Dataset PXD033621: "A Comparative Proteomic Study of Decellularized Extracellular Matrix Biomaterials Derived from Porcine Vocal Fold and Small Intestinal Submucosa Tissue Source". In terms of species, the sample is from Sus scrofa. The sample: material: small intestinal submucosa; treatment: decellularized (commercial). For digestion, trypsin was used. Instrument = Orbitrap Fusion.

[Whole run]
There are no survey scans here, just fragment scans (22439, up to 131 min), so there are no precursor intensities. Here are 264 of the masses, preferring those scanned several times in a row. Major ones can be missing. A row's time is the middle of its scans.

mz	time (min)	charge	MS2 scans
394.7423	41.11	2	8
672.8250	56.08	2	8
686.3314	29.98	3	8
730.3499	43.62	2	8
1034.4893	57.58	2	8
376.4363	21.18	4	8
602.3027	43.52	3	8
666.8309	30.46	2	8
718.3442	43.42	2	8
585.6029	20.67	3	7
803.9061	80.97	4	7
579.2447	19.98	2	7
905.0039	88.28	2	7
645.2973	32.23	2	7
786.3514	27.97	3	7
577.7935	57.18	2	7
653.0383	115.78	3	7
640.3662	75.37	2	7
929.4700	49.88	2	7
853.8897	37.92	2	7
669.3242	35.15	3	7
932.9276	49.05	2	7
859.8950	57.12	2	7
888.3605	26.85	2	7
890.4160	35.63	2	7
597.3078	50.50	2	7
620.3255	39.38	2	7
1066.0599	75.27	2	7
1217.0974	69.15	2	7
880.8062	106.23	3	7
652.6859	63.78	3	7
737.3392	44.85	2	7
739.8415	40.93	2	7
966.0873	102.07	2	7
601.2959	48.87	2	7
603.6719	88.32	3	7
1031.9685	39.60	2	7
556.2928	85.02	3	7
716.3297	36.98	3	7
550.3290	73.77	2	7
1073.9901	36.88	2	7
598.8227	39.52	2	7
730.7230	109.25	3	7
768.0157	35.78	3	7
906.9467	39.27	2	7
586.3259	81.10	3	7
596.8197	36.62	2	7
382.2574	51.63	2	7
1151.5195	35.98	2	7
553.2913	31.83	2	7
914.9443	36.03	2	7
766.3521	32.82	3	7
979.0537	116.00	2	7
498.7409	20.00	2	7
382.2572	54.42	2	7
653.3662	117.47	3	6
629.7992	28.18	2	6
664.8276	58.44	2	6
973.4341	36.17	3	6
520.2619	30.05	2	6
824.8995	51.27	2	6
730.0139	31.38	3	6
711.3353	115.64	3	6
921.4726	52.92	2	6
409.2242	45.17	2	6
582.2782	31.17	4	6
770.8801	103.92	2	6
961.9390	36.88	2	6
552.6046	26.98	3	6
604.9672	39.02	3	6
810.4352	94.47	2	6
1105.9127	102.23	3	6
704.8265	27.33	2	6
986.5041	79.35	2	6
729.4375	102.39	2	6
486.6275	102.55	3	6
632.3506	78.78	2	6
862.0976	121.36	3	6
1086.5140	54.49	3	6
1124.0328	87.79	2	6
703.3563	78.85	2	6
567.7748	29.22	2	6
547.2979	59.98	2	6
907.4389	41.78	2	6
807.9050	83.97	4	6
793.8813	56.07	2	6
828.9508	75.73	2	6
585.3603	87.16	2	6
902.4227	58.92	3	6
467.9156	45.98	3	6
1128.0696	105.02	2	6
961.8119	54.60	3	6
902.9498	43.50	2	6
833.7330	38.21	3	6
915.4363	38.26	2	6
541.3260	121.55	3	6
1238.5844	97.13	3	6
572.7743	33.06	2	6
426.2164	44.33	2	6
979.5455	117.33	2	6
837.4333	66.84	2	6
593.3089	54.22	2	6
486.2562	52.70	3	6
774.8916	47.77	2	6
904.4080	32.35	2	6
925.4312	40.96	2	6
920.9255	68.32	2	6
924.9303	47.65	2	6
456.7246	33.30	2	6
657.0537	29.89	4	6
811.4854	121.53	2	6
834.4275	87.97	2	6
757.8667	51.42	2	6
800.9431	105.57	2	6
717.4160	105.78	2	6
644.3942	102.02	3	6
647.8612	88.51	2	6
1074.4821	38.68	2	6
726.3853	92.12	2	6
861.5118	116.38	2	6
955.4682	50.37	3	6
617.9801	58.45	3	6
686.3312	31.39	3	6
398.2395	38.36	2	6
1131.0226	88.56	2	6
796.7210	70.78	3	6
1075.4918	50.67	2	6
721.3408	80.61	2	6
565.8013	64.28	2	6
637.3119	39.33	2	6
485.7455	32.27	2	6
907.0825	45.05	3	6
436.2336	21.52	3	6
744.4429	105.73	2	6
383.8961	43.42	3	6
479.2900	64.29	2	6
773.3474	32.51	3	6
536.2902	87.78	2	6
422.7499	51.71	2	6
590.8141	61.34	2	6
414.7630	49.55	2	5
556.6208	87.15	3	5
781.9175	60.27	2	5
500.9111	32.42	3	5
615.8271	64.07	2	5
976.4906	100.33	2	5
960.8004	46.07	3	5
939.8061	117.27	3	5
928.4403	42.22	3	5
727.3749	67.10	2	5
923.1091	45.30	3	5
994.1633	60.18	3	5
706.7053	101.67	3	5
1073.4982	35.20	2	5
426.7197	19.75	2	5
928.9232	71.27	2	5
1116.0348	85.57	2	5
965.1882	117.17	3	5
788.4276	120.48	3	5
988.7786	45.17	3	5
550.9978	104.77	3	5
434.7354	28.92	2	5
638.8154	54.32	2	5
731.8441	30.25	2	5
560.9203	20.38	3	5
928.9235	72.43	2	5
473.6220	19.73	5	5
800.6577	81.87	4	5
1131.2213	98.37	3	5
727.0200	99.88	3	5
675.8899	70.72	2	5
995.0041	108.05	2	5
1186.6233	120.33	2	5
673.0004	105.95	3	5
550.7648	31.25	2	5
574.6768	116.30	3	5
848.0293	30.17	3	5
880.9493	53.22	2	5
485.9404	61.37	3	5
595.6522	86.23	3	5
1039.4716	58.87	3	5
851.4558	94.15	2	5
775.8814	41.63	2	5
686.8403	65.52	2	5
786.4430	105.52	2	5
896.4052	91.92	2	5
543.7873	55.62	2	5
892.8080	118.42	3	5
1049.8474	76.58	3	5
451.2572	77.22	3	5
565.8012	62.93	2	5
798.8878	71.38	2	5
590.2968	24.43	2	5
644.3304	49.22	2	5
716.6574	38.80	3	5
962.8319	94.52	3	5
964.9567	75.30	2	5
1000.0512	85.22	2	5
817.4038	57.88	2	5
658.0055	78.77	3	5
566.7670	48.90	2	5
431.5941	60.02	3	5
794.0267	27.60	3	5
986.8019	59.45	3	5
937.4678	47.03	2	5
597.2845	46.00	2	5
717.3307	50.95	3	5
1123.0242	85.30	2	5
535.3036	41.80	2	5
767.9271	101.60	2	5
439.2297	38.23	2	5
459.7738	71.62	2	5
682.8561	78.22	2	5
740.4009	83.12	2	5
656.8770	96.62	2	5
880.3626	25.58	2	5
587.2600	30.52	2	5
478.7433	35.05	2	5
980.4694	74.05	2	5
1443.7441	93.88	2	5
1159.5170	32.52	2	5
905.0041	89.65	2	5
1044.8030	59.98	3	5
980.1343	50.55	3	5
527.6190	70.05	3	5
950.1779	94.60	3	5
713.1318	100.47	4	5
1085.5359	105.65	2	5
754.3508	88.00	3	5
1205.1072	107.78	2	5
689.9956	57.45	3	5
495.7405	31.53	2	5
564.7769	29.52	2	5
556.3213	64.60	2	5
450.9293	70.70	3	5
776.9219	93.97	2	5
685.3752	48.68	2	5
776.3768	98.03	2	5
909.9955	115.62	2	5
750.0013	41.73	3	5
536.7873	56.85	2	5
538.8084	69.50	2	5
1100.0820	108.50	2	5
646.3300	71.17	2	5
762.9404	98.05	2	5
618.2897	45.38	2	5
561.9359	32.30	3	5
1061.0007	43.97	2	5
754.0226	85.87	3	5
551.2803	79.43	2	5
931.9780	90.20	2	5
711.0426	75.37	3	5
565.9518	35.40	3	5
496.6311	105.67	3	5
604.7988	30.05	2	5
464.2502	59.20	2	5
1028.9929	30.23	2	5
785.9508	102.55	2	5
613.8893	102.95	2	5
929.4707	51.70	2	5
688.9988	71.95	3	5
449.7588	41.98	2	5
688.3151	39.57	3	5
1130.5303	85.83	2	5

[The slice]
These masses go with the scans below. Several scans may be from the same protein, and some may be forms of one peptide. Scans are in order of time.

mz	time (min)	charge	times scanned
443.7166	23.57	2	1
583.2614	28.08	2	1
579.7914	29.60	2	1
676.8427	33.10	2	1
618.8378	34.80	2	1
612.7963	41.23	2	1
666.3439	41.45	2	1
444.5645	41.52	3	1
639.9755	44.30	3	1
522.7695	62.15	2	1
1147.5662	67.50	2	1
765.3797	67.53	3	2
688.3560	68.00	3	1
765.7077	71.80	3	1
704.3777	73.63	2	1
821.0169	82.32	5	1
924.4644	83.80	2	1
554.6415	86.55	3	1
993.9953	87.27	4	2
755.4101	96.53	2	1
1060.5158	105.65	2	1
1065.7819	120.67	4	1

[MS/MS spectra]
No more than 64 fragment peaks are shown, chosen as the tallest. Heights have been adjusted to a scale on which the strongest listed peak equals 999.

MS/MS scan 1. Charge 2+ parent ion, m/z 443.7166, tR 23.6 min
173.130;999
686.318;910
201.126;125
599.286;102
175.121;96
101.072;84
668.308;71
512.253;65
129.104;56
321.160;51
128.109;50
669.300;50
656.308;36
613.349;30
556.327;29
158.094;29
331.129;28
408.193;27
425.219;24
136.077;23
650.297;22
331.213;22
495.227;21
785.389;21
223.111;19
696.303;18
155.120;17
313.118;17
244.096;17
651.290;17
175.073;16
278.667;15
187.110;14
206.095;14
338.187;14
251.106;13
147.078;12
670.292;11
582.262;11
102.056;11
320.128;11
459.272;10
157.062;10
Annotation:
175.121  y1 +R
338.187  y2 +Y
425.219  y3 +S
512.253  y4 +S
599.286  y5 +S
686.318  y6 +S
785.389  y7 +V
201.126  b2 +TV
158.094  y1-NH3
321.160  y2-NH3
408.193  y3-NH3
495.227  y4-NH3
582.262  y5-NH3
668.308  y6-H2O
173.130  a2
147.078  int. SS-CO
157.062  int. SS-H2O
175.073  int. SS
187.110  int. VS
223.111  int. SY-CO
251.106  int. SY
136.077  Imm-Y
ID: TVSSSSYR [secure, 99%]
Protein: Vimentin (VIM, P02543)
Likely interfering peptide: GSEGPQGVR (2+, m/z 443.72): b4 331.129, y3 331.213, y4 459.272, y5 556.327, y6 613.349

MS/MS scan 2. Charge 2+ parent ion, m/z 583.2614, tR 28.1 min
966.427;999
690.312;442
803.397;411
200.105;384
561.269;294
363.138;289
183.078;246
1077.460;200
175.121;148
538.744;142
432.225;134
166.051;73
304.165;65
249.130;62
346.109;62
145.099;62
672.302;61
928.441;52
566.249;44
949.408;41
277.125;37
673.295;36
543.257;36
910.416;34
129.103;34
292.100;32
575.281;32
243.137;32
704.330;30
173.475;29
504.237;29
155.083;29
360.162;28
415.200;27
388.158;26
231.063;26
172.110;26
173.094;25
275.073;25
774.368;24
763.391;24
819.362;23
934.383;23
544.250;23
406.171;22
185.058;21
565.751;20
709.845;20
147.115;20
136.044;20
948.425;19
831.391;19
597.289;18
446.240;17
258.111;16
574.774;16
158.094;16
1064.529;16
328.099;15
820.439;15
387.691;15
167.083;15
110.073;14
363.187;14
Annotation:
175.121  y1 +R
304.165  y2 +E
432.225  y3 +Q
561.269  y4 +E
690.312  y5 +E
803.397  y6 +L
966.427  y7 +M[Dioxidation]
200.105  b2 +AQ
363.138  b3 +M[Dioxidation]
158.094  y1-NH3
415.200  y3-NH3
543.257  y4-H2O
672.302  y5-H2O
948.425  y7-H2O
949.408  y7-NH3
1077.460  y8-NH3
538.744  y8-H2O++
183.078  b2-NH3
346.109  b3-NH3
172.110  a2
243.137  int. LE
249.130  int. M[Dioxidation]L-CO
258.111  int. EQ
277.125  int. M[Dioxidation]L
292.100  int. QM[Dioxidation]
388.158  int. M[Dioxidation]LE-H2O
406.171  int. M[Dioxidation]LE
ID: AQM[Dioxidation]LEEQER [probable, 90%]
Protein: Guanylate binding protein 1, interferon-inducible (LOC100523492, A0A8D0VVA6)

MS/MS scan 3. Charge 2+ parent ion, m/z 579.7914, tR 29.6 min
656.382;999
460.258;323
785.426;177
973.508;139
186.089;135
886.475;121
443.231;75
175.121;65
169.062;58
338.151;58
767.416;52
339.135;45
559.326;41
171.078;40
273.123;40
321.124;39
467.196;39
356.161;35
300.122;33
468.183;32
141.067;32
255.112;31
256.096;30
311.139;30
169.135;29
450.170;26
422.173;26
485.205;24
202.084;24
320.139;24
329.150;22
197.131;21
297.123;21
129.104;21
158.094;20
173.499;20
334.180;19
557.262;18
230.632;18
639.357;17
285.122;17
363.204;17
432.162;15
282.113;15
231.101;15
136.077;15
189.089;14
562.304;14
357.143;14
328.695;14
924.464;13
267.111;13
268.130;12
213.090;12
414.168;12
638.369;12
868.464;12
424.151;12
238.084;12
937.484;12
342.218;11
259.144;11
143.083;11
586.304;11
Annotation:
175.121  y1 +R
363.204  y3 +ST
460.258  y4 +P
559.326  y5 +V
656.382  y6 +P
328.695  y6++
785.426  y7 +E
886.475  y8 +T
973.508  y9 +S
186.089  b2 +AN
273.123  b3 +S
259.144  y2-NH3
443.231  y4-NH3
638.369  y6-H2O
639.357  y6-NH3
767.416  y7-H2O
868.464  y8-H2O
169.062  b2-NH3
255.112  b3-H2O
256.096  b3-NH3
356.161  b4-H2O
357.143  b4-NH3
485.205  b5-H2O
158.094  a2
169.135  int. PV-CO
171.078  int. ST-H2O
189.089  int. ST
197.131  int. PV
202.084  int. NS
213.090  int. TE-H2O
231.101  int. TE
ID: ANSTEPVPSTR [secure, 99%]
Protein: Villin-1 (VIL1, Q29261)

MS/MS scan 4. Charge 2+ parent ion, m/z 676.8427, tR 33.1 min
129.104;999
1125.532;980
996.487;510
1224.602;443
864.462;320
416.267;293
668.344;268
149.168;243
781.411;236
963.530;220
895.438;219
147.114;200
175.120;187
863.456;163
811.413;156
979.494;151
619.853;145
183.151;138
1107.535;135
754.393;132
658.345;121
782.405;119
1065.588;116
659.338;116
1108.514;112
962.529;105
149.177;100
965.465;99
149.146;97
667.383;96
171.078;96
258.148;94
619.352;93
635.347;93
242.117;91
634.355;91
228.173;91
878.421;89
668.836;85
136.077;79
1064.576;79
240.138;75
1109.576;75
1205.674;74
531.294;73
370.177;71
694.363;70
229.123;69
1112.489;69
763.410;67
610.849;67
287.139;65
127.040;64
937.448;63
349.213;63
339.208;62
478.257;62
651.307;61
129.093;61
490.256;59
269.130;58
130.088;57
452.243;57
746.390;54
Annotation:
175.120  y1 +R
416.267  y3 +IQ
531.294  y4 +D
694.363  y5 +Y
895.438  y7 +NS
996.487  y8 +T
1125.532  y9 +E
1224.602  y10 +V
228.173  b2 +KV
659.338  b6
1108.514  y9-NH3
339.208  b3-H2O
668.344  prec-NH3++
136.077  Imm-Y
ID: KVETNSYDIQR [secure, 99%]
Protein: Villin-1 (VIL1, Q29261)

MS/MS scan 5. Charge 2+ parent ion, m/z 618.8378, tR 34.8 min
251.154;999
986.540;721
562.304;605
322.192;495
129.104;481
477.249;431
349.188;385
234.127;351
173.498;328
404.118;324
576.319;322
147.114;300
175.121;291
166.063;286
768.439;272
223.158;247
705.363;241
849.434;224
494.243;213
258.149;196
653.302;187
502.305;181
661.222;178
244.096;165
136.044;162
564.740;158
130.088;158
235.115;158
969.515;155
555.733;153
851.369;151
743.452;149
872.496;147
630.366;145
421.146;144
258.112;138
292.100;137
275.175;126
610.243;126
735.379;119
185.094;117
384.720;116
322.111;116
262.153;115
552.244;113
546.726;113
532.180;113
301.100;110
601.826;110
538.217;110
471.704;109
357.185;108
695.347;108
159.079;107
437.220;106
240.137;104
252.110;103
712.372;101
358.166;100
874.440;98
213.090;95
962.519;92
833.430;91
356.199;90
Annotation:
147.114  y1 +K
275.175  y2 +Q
502.305  y4 +NL
630.366  y5 +Q
743.452  y6 +I
872.496  y7 +E
986.540  y8 +N
562.304  y9++ +H
251.154  b2 +LH
494.243  b4 +NE
849.434  b7 +IQN
962.519  b8 +L
129.104  y1-H2O
130.088  y1-NH3
258.149  y2-NH3
969.515  y8-NH3
223.158  a2
356.199  int. IQN
357.185  int. NEI
ID: LHNEIQNLQK [secure, 99%]
Protein: Guanylate binding protein 1, interferon-inducible (LOC100523492, A0A8D0VVA6)

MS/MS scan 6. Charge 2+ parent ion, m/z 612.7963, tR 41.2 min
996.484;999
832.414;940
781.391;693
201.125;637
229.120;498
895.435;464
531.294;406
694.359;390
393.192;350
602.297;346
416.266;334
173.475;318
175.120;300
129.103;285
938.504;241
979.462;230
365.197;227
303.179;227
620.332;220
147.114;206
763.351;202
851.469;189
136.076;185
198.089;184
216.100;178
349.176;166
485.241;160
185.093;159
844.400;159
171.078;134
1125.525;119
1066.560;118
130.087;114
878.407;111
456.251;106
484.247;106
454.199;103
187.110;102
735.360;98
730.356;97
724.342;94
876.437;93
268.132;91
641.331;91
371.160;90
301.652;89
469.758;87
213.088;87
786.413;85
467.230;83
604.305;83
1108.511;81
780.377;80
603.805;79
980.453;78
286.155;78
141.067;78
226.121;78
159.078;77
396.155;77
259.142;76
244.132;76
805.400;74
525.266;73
Relative to scan 4, the neutral mass is about 128.09 Da lighter. Shared peaks include that scan's y1, y3, y4, y5, y7, y8 and y9.
Annotation:
175.120  y1 +R
303.179  y2 +Q
416.266  y3 +I
531.294  y4 +D
694.359  y5 +Y
781.391  y6 +S
895.435  y7 +N
996.484  y8 +T
1125.525  y9 +E
229.120  b2 +VE
286.155  y2-NH3
878.407  y7-NH3
979.462  y8-NH3
1108.511  y9-NH3
201.125  a2
198.089  int. TN-H2O
216.100  int. TN
136.076  Imm-Y
ID: VETNSYDIQR [secure, 99%]
Protein: Villin-1 (VIL1, Q29261)

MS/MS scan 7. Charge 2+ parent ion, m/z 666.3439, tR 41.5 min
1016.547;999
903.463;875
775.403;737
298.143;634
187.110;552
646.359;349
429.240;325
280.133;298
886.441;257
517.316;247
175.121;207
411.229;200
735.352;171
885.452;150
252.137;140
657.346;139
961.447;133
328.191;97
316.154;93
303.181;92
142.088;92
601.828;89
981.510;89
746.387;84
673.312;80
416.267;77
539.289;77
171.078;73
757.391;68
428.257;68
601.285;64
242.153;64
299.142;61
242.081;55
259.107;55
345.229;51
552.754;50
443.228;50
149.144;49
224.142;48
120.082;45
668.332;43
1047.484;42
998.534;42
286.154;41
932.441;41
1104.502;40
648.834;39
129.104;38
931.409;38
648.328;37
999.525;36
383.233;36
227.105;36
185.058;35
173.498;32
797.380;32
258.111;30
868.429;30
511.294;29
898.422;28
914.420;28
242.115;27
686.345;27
Annotation:
175.121  y1 +R
303.181  y2 +Q
416.267  y3 +L
517.316  y4 +T
646.359  y5 +E
775.403  y6 +E
903.463  y7 +Q
1016.547  y8 +L
601.828  y9++ +K[Carboxymethyl]
316.154  b2 +EK[Carboxymethyl]
429.240  b3 +L
686.345  b5 +QE
286.154  y2-NH3
757.391  y6-H2O
885.452  y7-H2O
886.441  y7-NH3
443.228  y7-H2O++
998.534  y8-H2O
999.525  y8-NH3
298.143  b2-H2O
411.229  b3-H2O
539.289  b4-H2O
668.332  b5-H2O
797.380  b6-H2O
898.422  b7-H2O
657.346  prec-H2O++
242.153  int. LQ
258.111  int. QE
428.257  int. K[Carboxymethyl]LQ
ID: EK[Carboxymethyl]LQEETLQR [favoured, 75%]
Protein: Vimentin (VIM, P02543), if the peptide is right

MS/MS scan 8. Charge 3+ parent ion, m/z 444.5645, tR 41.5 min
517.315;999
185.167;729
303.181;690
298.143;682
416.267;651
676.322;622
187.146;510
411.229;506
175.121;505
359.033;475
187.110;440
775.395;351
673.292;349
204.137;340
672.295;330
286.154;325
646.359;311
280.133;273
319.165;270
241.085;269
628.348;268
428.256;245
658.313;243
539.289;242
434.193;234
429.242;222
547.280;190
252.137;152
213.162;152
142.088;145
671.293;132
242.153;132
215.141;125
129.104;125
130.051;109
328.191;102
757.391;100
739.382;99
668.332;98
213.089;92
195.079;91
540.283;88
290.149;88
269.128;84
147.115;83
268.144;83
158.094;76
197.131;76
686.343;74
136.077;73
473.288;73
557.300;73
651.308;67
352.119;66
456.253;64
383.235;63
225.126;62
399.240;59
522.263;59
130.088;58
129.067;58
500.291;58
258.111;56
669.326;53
Annotation:
175.121  y1 +R
303.181  y2 +Q
416.267  y3 +L
517.315  y4 +T
646.359  y5 +E
429.242  b3 +EK[Carboxymethyl]L
557.300  b4 +Q
686.343  b5 +E
158.094  y1-NH3
286.154  y2-NH3
399.240  y3-NH3
500.291  y4-NH3
628.348  y5-H2O
757.391  y6-H2O
298.143  b2-H2O
411.229  b3-H2O
539.289  b4-H2O
668.332  b5-H2O
187.146  int. TL-CO
197.131  int. TL-H2O
215.141  int. TL
242.153  int. LQ
258.111  int. QE
428.256  int. K[Carboxymethyl]LQ
ID: EK[Carboxymethyl]LQEETLQR [favoured, 75%]
Protein: Vimentin (VIM, P02543), if the peptide is right

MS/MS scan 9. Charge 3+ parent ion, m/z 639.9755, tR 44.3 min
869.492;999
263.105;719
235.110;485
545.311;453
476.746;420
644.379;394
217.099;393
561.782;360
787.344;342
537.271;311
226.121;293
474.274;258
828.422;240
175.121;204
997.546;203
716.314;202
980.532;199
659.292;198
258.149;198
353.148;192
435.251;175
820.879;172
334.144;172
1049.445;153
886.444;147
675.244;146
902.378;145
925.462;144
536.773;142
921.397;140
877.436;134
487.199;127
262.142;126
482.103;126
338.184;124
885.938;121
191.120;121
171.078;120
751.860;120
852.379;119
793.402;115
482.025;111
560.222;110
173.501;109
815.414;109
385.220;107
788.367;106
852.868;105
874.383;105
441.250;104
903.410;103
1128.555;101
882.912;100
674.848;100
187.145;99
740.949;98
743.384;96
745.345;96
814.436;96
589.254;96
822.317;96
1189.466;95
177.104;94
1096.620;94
Annotation:
474.274  y4
545.311  y5 +A
644.379  y6 +V
869.492  y8 +PQ
435.251  y8++
997.546  y9 +Q
1096.620  y10 +V
828.422  y15++
885.938  y16++ +D
263.105  b2 +FD
334.144  b3 +A
822.317  b7
921.397  b8 +V
1049.445  b9 +Q
258.149  y2-NH3
980.532  y9-NH3
235.110  a2
226.121  int. QP
487.199  int. SM[Oxidation]H[Oxidation]V
886.444  y16++ isotope
ID: FDATSM[Oxidation]H[Oxidation]VQPQVAAQQK [favoured, 70%]
Protein: Villin-1 (VIL1, Q29261), if the peptide is right

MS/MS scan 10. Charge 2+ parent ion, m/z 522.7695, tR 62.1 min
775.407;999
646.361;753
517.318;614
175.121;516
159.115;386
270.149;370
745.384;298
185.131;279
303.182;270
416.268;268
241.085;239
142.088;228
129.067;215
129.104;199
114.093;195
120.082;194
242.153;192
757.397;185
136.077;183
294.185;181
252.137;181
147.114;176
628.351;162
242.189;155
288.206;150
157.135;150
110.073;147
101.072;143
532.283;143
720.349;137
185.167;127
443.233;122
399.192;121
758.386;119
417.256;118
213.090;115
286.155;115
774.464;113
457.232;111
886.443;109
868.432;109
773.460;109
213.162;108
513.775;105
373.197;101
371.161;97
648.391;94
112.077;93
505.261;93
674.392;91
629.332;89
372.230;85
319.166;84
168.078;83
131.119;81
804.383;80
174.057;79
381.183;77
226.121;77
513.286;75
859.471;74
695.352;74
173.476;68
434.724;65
Annotation:
175.121  y1 +R
303.182  y2 +Q
416.268  y3 +L
517.318  y4 +T
646.361  y5 +E
775.407  y6 +E
142.088  b1 +[Formyl]-L
270.149  b2 +Q
399.192  b3 +E
286.155  y2-NH3
628.351  y5-H2O
629.332  y5-NH3
757.397  y6-H2O
758.386  y6-NH3
886.443  y7-NH3
443.233  y7-H2O++
252.137  b2-H2O
381.183  b3-H2O
114.093  a1
242.153  a2
513.775  prec-H2O++
101.072  Imm-Q
ID: [Formyl]-LQEETLQR [probable, 85%]
Protein: Vimentin (VIM, P02543)

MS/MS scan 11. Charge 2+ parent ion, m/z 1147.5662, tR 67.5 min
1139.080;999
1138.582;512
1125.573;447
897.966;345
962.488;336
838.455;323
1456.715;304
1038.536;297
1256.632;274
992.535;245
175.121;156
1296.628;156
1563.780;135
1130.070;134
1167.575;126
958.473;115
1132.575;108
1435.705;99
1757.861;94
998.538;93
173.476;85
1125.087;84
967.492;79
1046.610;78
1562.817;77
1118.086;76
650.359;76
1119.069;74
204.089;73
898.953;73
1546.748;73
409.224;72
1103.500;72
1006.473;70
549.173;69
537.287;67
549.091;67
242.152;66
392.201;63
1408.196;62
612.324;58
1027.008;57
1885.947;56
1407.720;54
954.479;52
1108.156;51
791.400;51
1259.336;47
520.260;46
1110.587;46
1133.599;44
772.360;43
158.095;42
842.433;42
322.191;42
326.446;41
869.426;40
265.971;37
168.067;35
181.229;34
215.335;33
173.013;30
Annotation:
175.121  y1 +R
322.191  y2 +F
409.224  y3 +S
537.287  y4 +Q
650.359  y5 +L
838.455  y7 +ST
967.492  y8 +E
1038.536  y9 +A
1167.575  y10 +E
1296.628  y11 +E
897.966  y15++
962.488  y16++ +E
1027.008  y17++ +E
242.152  b2 +LQ
842.433  b7
998.538  b8 +R
1256.632  b10 +EE
1456.715  b12 +AE
772.360  b13++ +S
1757.861  b15 +TL
1885.947  b16 +Q
158.095  y1-NH3
392.201  y3-NH3
520.260  y4-NH3
1435.705  y12-NH3
1563.780  y13-NH3
1138.582  prec-H2O++
1139.080  prec-NH3++
ID: LQEETLQREEAESTLQSFR [secure, 99%]
Protein: Vimentin (VIM, P02543)

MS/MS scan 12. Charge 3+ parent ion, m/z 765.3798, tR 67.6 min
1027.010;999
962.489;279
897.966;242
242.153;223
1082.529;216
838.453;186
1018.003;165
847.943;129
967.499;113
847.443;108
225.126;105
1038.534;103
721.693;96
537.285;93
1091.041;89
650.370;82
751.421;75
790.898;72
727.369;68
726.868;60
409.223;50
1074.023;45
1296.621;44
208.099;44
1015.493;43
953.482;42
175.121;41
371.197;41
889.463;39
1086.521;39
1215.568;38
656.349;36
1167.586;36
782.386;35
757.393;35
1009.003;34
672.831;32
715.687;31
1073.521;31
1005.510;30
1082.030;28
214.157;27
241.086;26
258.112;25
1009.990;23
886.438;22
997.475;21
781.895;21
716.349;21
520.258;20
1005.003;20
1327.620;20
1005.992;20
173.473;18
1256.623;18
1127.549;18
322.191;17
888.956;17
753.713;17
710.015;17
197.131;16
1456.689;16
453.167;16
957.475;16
Same neutral mass as scan 11, in a different charge state and at about the same time. The peaks in common include scan 11's y7, y8, y9, y10, y11, y15++, y16++ and y17++.
Annotation:
175.121  y1 +R
322.191  y2 +F
409.223  y3 +S
537.285  y4 +Q
650.370  y5 +L
751.421  y6 +T
838.453  y7 +S
967.499  y8 +E
1038.534  y9 +A
1167.586  y10 +E
1296.621  y11 +E
726.868  y12++ +R
790.898  y13++ +Q
847.443  y14++ +L
897.966  y15++ +T
962.489  y16++ +E
1027.010  y17++ +E
1091.041  y18++ +Q
242.153  b2 +LQ
371.197  b3 +E
1256.623  b10
520.258  y4-NH3
781.895  y13-H2O++
782.386  y13-NH3++
888.956  y15-H2O++
953.482  y16-H2O++
1018.003  y17-H2O++
1082.030  y18-H2O++
1082.529  y18-NH3++
225.126  b2-NH3
214.157  a2
258.112  int. QE
727.369  y12++ isotope
847.943  y14++ isotope
ID: LQEETLQREEAESTLQSFR [secure, 99%]
Protein: Vimentin (VIM, P02543)

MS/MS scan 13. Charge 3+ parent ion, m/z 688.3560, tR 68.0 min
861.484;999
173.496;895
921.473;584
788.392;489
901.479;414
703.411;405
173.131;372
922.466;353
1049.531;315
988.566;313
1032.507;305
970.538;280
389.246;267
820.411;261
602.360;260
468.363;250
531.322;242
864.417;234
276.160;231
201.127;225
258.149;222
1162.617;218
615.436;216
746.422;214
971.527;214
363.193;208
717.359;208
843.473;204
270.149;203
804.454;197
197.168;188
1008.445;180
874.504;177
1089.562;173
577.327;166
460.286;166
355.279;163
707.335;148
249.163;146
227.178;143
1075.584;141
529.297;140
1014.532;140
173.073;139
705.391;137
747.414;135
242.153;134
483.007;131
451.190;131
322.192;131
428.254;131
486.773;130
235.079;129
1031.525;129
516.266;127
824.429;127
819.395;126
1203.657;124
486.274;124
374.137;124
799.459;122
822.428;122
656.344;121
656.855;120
Annotation:
276.160  y2 +EK
363.193  y3 +S
577.327  y5 +TL
705.391  y6 +Q
820.411  y7 +D
921.473  y8 +T
1049.531  y9 +Q
1162.617  y10 +L
717.359  b7
788.392  b8 +A
901.479  b9 +I
258.149  y2-H2O
1031.525  y9-H2O
1032.507  y9-NH3
516.266  y9-H2O++
ID: SKESVGEAILQTDQTLSEK [probable, 90%]
Protein: Guanylate binding protein 1, interferon-inducible (LOC100523492, A0A8D0VVA6)
Likely interfering peptide: KLLLFSDGNSQGTTAAAIEK (3+, m/z 688.70): b3 355.279, y3 389.246, y4 460.286, b4 468.363, y5 531.322, y6 602.360, b5 615.436, y7 703.411, y8 804.454, y9 861.484, b9 988.566, b11 1203.657

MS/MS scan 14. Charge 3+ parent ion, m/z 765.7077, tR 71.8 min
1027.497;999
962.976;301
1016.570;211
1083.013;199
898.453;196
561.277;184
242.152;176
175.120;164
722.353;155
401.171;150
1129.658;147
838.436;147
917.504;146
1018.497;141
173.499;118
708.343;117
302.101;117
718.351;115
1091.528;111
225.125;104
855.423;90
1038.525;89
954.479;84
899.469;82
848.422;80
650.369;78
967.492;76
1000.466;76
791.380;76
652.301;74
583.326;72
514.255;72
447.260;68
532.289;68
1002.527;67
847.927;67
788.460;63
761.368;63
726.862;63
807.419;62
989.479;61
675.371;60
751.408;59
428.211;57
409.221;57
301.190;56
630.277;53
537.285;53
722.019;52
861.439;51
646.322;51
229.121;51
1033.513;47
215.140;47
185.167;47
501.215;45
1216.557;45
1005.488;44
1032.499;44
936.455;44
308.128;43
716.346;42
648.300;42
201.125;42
Against scan 11, this peptide measures about 0.98 Da heavier. The peaks in common include scan 11's b2, y1, y3, y4, y5, y8 and y9. Shifted by that mass, divided by the ion's charge: scan 11's y15++ to 898.453, y16++ to 962.976, y17++ to 1027.497.
Annotation:
175.120  y1 +R
409.221  y3 +SF
537.285  y4 +Q
650.369  y5 +L
751.408  y6 +T
967.492  y8 +ES
1038.525  y9 +A
726.862  y12++ +REE
791.380  y13++ +Q[Deamidated]
847.927  y14++ +L
898.453  y15++ +T
962.976  y16++ +E
1027.497  y17++ +E
1091.528  y18++ +Q
242.152  b2 +LQ
718.351  y12-NH3++
1018.497  y17-H2O++
1083.013  y18-NH3++
225.125  b2-NH3
215.140  int. TL
848.422  y14++ isotope
ID: LQEETLQ[Deamidated]REEAESTLQSFR [secure, 98%]
Protein: Vimentin (VIM, P02543)

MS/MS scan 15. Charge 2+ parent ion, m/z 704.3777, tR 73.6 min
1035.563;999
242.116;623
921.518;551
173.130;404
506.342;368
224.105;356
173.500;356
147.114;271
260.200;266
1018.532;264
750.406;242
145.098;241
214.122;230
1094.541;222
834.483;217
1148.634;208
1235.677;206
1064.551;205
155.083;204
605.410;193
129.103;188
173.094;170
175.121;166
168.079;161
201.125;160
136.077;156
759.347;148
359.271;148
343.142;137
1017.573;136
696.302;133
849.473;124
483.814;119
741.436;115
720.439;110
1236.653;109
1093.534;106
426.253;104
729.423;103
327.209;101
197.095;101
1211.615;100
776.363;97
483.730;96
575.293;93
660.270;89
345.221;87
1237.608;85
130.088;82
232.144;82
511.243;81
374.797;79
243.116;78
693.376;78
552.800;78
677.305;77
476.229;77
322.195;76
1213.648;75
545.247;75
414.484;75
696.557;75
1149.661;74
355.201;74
Annotation:
147.114  y1 +K
260.200  y2 +L
359.271  y3 +V
506.342  y4 +F
605.410  y5 +V
720.439  y6 +D
834.483  y7 +N
921.518  y8 +S
1035.563  y9 +N
1148.634  y10 +L
1235.677  y11 +S
173.094  b2 +AT
129.103  y1-H2O
130.088  y1-NH3
1018.532  y9-NH3
155.083  b2-H2O
242.116  b3-H2O
355.201  b4-H2O
145.098  a2
173.130  int. SL-CO
201.125  int. SL
ID: ATSLNSNDVFVLK [secure, 99%]
Protein: a variant or close relative of Villin-1 (VIL1, Q29261)

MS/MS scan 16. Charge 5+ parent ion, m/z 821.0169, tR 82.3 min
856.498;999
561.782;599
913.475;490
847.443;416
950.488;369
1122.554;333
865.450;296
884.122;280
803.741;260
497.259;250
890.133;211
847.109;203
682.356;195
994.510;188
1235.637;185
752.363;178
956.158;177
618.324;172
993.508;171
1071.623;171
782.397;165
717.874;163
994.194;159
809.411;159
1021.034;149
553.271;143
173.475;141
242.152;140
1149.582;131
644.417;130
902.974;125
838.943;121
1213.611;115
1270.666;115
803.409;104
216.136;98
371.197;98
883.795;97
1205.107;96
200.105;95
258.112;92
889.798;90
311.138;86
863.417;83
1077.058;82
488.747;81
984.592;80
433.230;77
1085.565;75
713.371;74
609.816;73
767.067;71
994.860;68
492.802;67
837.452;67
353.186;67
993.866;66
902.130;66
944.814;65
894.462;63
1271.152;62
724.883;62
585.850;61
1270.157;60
Annotation:
644.417  y6
856.498  y8 +PD
984.592  y9 +K
492.802  y9++
1071.623  y10 +S
585.850  y11++ +V
724.883  y13++ +M[Dioxidation]D
782.397  y14++ +D
838.943  y15++ +I
902.974  y16++ +Q
1021.034  y18++ +HV
1149.582  y20++ +EQ
1213.611  y21++ +Q
809.411  y21+++
1270.157  y22++ +I
847.109  y22+++
889.798  y23+++ +Q
913.475  y24+++ +A
956.158  y25+++ +Q
993.866  y26+++ +L
752.363  b6
865.450  b7 +I
433.230  b7++
993.508  b8 +Q
497.259  b8++
1122.554  b9 +E
561.782  b9++
1235.637  b10 +L
618.324  b10++
682.356  b11++ +Q
717.874  b12++ +A
894.462  y16-NH3++
1205.107  y21-NH3++
847.443  b7-H2O
488.747  b8-NH3++
553.271  b9-NH3++
609.816  b10-NH3++
837.452  a7
200.105  int. QA
216.136  int. SK
242.152  int. IQ
258.112  int. QE
353.186  int. EIQ-H2O
371.197  int. EIQ
890.133  y23+++ isotope
994.194  y26+++ isotope
994.510  b8 isotope
1270.666  y22++ isotope
ID: KLHDEEIQELQAQIQEQHVQIDM[Dioxidation]DVSKPDLTAALR [probable, 90%]
Protein: Vimentin (VIM, P02543)

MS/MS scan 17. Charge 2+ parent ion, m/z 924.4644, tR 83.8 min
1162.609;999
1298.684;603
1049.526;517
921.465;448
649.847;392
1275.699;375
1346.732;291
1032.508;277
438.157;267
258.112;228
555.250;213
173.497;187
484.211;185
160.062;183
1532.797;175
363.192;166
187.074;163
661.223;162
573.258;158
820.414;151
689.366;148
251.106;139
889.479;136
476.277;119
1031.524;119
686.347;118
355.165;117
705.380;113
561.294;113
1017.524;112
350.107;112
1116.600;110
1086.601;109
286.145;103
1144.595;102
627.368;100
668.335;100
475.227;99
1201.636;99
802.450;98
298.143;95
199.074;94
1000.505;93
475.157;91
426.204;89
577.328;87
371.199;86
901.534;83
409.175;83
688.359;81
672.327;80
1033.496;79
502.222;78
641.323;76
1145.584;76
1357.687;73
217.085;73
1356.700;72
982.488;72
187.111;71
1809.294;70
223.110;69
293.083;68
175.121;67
Relative to scan 13, this peptide measures about 215.13 Da lighter. Shared peaks include that scan's y3, y5, y6, y7, y8, y9 and y10. Shifted by that mass: scan 13's b7 to 502.222 (b5 here), b8 to 573.258 (b6 here), b9 to 686.347 (b7 here).
Annotation:
363.192  y3 +SEK
476.277  y4 +L
577.328  y5 +T
705.380  y6 +Q
820.414  y7 +D
921.465  y8 +T
1049.526  y9 +Q
1162.609  y10 +L
1275.699  y11 +I
1346.732  y12 +A
1532.797  y14 +GE
217.085  b2 +ES
502.222  b5 +VGE
573.258  b6 +A
686.347  b7 +I
688.359  y6-NH3
1031.524  y9-H2O
1032.508  y9-NH3
1144.595  y10-H2O
1145.584  y10-NH3
199.074  b2-H2O
298.143  b3-H2O
355.165  b4-H2O
484.211  b5-H2O
555.250  b6-H2O
668.335  b7-H2O
187.074  int. GE
187.111  int. SV
258.112  int. GEA
286.145  int. VGE
371.199  int. GEAI
ID: ESVGEAILQTDQTLSEK [secure, 99%]
Protein: Guanylate binding protein 1, interferon-inducible (LOC100523492, A0A8D0VVA6)

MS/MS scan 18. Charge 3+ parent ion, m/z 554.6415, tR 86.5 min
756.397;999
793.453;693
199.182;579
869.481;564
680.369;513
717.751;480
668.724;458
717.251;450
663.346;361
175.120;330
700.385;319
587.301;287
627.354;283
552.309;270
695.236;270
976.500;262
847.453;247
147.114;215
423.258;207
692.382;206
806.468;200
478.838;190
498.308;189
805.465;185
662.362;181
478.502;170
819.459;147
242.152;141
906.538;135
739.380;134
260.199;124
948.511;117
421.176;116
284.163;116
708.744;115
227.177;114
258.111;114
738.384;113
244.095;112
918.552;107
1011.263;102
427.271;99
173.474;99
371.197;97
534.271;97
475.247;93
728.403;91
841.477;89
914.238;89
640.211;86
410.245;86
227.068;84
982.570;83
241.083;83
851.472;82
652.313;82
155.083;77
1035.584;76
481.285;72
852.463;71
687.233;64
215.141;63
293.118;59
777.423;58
Annotation:
147.114  y1 +K
260.199  y2 +L
552.309  y4 +EY
680.369  y5 +Q
793.453  y6 +L
906.538  y7 +I
1035.584  y8 +E
427.271  b4
498.308  b5 +A
627.354  b6 +E
756.397  b7 +E
869.481  b8 +I
982.570  b9 +L
662.362  y5-H2O
663.346  y5-NH3
410.245  b4-NH3
481.285  b5-NH3
738.384  b7-H2O
851.472  b8-H2O
852.463  b8-NH3
728.403  a7
199.182  int. IL-CO
227.177  int. IL
242.152  int. LQ
258.111  int. QE
293.118  int. EY
371.197  int. LQE
421.176  int. QEY
ID: KGLQAEEILQEYLK [secure, 99%]
Protein: Guanylate binding protein 1, interferon-inducible (LOC100523492, A0A8D0VVA6)

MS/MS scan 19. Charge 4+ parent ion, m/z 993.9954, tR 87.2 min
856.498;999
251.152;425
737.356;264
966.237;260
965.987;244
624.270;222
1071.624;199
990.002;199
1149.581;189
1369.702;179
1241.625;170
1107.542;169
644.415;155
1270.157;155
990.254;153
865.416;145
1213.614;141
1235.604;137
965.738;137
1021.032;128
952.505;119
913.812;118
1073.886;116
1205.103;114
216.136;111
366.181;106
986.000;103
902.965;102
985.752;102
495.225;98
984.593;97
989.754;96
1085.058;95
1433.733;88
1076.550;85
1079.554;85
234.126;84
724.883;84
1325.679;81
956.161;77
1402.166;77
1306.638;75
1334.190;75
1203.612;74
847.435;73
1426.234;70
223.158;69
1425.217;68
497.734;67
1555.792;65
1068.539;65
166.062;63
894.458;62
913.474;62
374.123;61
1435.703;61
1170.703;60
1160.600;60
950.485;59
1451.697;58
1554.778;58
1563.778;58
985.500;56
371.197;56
Relative to scan 16, this peptide measures about 128.10 Da lighter. Shared peaks include that scan's y13++, y16++, y18++, y20++, y21++, y22++, y24+++ and y25+++. Moved by the same mass, divided by the ion's charge: scan 16's b6 to 624.270 (b5 here), b7 to 737.356 (b6 here), b8 to 865.416 (b7 here), b9++ to 497.734 (b8++ here), b10 to 1107.542 (b9 here).
Annotation:
644.415  y6
856.498  y8 +PD
984.593  y9 +K
1071.624  y10 +S
1170.703  y11 +V
724.883  y13++ +M[Dioxidation]D
1563.778  y14 +D
902.965  y16++ +QI
952.505  y17++ +V
1021.032  y18++ +H
1085.058  y19++ +Q
1149.581  y20++ +E
1213.614  y21++ +Q
1270.157  y22++ +I
1334.190  y23++ +Q
1369.702  y24++ +A
913.474  y24+++
1433.733  y25++ +Q
956.161  y25+++
1079.554  y28+++ +QEL
1241.625  y32+++
965.738  y33++++ +H
251.152  b2 +LH
366.181  b3 +D
495.225  b4 +E
624.270  b5 +E
737.356  b6 +I
865.416  b7 +Q
497.734  b8++ +E
1107.542  b9 +L
1235.604  b10 +Q
1306.638  b11 +A
1402.166  b23++
1451.697  b24++ +V
894.458  y16-NH3++
1076.550  y19-NH3++
1205.103  y21-NH3++
1325.679  y23-NH3++
1425.217  y25-NH3++
223.158  a2
989.754  prec-NH3++++
216.136  int. SK
371.197  int. EIQ
374.123  int. DEE
913.812  y24+++ isotope
965.987  y33++++ isotope
966.237  y33++++ 2nd isotope
990.002  prec-NH3++++ isotope
990.254  prec-NH3++++ 2nd isotope
ID: LHDEEIQELQAQIQEQHVQIDM[Dioxidation]DVSKPDLTAALR [probable, 85%]
Protein: Vimentin (VIM, P02543)

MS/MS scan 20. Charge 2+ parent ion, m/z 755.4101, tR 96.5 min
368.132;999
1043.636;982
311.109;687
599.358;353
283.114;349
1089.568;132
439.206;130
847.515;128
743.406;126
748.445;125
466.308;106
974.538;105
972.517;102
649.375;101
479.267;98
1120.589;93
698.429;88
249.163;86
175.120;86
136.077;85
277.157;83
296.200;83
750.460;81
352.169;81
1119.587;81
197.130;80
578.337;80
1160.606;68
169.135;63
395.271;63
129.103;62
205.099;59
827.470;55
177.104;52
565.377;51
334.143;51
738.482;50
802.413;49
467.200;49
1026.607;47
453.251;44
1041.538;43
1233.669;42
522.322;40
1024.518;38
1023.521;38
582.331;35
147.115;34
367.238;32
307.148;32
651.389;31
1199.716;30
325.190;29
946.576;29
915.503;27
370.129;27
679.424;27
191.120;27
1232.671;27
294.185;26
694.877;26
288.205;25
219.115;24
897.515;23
Annotation:
147.115  y1 +K
294.185  y2 +F
479.267  y4 +NA
578.337  y5 +V
649.375  y6 +A
748.445  y7 +V
847.515  y8 +V
946.576  y9 +V
1043.636  y10 +P
522.322  y10++
311.109  b2 +M[Dioxidation]F
368.132  b3 +G
467.200  b4 +V
129.103  y1-H2O
277.157  y2-NH3
1026.607  y10-NH3
283.114  a2
439.206  a4
169.135  int. VP-CO
177.104  int. FG-CO
191.120  int. AF-CO
197.130  int. VP
205.099  int. FG
219.115  int. AF
296.200  int. VPV
395.271  int. VPVV
466.308  int. PVVVA
565.377  int. PVVVAV
ID: M[Dioxidation]FGVPVVVAVNAFK [probable, 85%]
Protein: C-1-tetrahydrofolate synthase, cytoplasmic (MTHFD1, A0A8D0SJK3)

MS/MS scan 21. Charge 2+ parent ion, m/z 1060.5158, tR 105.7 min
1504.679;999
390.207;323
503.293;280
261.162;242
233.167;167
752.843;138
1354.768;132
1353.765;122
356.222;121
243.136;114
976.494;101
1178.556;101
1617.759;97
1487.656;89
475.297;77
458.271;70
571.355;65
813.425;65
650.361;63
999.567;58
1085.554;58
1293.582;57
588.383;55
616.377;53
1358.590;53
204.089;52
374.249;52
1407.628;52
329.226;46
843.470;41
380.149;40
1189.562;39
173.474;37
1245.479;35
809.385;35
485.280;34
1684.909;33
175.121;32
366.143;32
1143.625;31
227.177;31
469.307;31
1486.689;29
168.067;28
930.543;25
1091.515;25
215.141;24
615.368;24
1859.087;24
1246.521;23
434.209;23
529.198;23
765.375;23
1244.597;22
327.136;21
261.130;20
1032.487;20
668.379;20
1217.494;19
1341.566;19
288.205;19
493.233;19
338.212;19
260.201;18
Annotation:
260.201  y2 +LK
650.361  y5 +NM[Dioxidation]L
813.425  y6 +Y
976.494  y7 +Y
1091.515  y8 +D
1178.556  y9 +S
1293.582  y10 +D
1407.628  y11 +N
1504.679  y12 +P
752.843  y12++
1617.759  y13 +L
809.385  y13++
261.162  b2 +FL
390.207  b3 +E
503.293  b4 +L
616.377  b5 +L
1487.656  y12-NH3
485.280  b4-H2O
233.167  a2
475.297  a4
588.383  a5
215.141  int. LE-CO
227.177  int. LL
243.136  int. LE
327.136  int. YY
338.212  int. LEL-H2O
356.222  int. LEL
469.307  int. LELL
529.198  int. SDYY
ID: FLELLPNDSDYYNM[Dioxidation]LLK [probable, 90%]
Protein: AP complex subunit beta (AP2B1, A0A8D1RIH7)

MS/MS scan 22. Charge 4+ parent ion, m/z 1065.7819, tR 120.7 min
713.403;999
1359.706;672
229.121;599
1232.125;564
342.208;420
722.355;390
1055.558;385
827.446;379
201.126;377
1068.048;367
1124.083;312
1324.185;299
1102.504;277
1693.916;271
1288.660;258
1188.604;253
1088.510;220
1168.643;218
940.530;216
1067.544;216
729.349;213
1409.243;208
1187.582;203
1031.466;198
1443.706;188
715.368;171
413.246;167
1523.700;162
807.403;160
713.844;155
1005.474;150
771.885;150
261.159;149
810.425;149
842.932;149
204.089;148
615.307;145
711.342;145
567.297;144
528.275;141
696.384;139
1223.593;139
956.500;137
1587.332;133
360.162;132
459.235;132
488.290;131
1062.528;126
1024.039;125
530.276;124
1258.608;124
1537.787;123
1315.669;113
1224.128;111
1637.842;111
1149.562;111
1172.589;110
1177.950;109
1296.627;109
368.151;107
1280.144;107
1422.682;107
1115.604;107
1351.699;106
Annotation:
261.159  y2 +NK
488.290  y4 +NI
713.403  y6 +PQ
827.446  y7 +N
940.530  y8 +L
1055.558  y9 +D
1168.643  y10 +L
1693.916  y15
1024.039  y18++ +ESH
1067.544  y19++ +S
1124.083  y20++ +I
1188.604  y21++ +E
1232.125  y22++ +S
1288.660  y23++ +L
1324.185  y24++ +A
1359.706  y25++ +A
1409.243  y26++ +V
1177.950  y33+++
229.121  b2 +DL
342.208  b3 +I
413.246  b4 +A
528.275  b5 +D
615.307  b6 +S
729.349  b7 +N
1088.510  b10 +PM[Dioxidation]V
1187.582  b11 +V
1258.608  b12 +A
1443.706  b14 +NA
696.384  y6-NH3
810.425  y7-NH3
1223.593  y22-NH3++
1280.144  y23-NH3++
1315.669  y24-NH3++
711.342  b7-H2O
201.126  a2
360.162  int. PM[Dioxidation]V
459.235  int. PM[Dioxidation]VV
567.297  int. PQNIN
1068.048  y19++ isotope
ID: DLIADSNPM[Dioxidation]VVANAVAALSEISESHPNSNLLDLNPQNINK [probable, 85%]
Protein: AP complex subunit beta (AP2B1, A0A8D1RIH7)

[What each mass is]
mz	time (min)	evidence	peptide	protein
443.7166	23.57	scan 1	TVSSSSYR	VIM
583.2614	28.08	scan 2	AQM[Dioxidation]LEEQER	Guanylate binding protein 1, interferon-inducible (A0A8D0VVA6)
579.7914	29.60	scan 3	ANSTEPVPSTR	VIL1
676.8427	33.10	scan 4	KVETNSYDIQR	VIL1
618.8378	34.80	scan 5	LHNEIQNLQK	Guanylate binding protein 1, interferon-inducible (A0A8D0VVA6)
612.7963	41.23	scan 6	VETNSYDIQR	VIL1
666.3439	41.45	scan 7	EK[Carboxymethyl]LQEETLQR (uncertain)	VIM, if the peptide is right
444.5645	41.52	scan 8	EK[Carboxymethyl]LQEETLQR (uncertain)	VIM, if the peptide is right
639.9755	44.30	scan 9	FDATSM[Oxidation]H[Oxidation]VQPQVAAQQK (uncertain)	VIL1, if the peptide is right
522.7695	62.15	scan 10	[Formyl]-LQEETLQR	VIM
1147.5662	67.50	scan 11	LQEETLQREEAESTLQSFR	VIM
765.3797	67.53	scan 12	LQEETLQREEAESTLQSFR	VIM
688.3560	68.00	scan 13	SKESVGEAILQTDQTLSEK	Guanylate binding protein 1, interferon-inducible (A0A8D0VVA6)
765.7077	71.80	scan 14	LQEETLQ[Deamidated]REEAESTLQSFR	VIM
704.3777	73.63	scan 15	ATSLNSNDVFVLK	a variant or close relative of VIL1
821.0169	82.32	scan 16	KLHDEEIQELQAQIQEQHVQIDM[Dioxidation]DVSKPDLTAALR	VIM
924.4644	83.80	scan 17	ESVGEAILQTDQTLSEK	Guanylate binding protein 1, interferon-inducible (A0A8D0VVA6)
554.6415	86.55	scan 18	KGLQAEEILQEYLK	Guanylate binding protein 1, interferon-inducible (A0A8D0VVA6)
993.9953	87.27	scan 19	LHDEEIQELQAQIQEQHVQIDM[Dioxidation]DVSKPDLTAALR	VIM
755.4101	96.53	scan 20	M[Dioxidation]FGVPVVVAVNAFK	MTHFD1
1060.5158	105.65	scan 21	FLELLPNDSDYYNM[Dioxidation]LLK	AP2B1
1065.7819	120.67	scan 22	DLIADSNPM[Dioxidation]VVANAVAALSEISESHPNSNLLDLNPQNINK	AP2B1

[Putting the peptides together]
- Scans 1, 10, 11, 12, 14, 16 and 19: 5 peptides of Vimentin (VIM, P02543). These scans cover residues 5-12, 189-207 and 236-270 of its 466 residues. Scans 7 and 8 may belong here too.
- Scans 2, 5, 13, 17 and 18: 5 peptides of Guanylate binding protein 1, interferon-inducible (LOC100523492, A0A8D0VVA6). These scans cover residues 455-487, 542-550 and 574-583 of its 595 residues.
- Scans 3, 4, 6 and 15: 4 peptides of Villin-1 (VIL1, Q29261) or of its close relatives. Scan 9 may belong here too.
- Scans 21 and 22: 2 peptides of AP complex subunit beta (AP2B1, A0A8D1RIH7). These scans cover residues 173-212 and 272-288 of its 957 residues.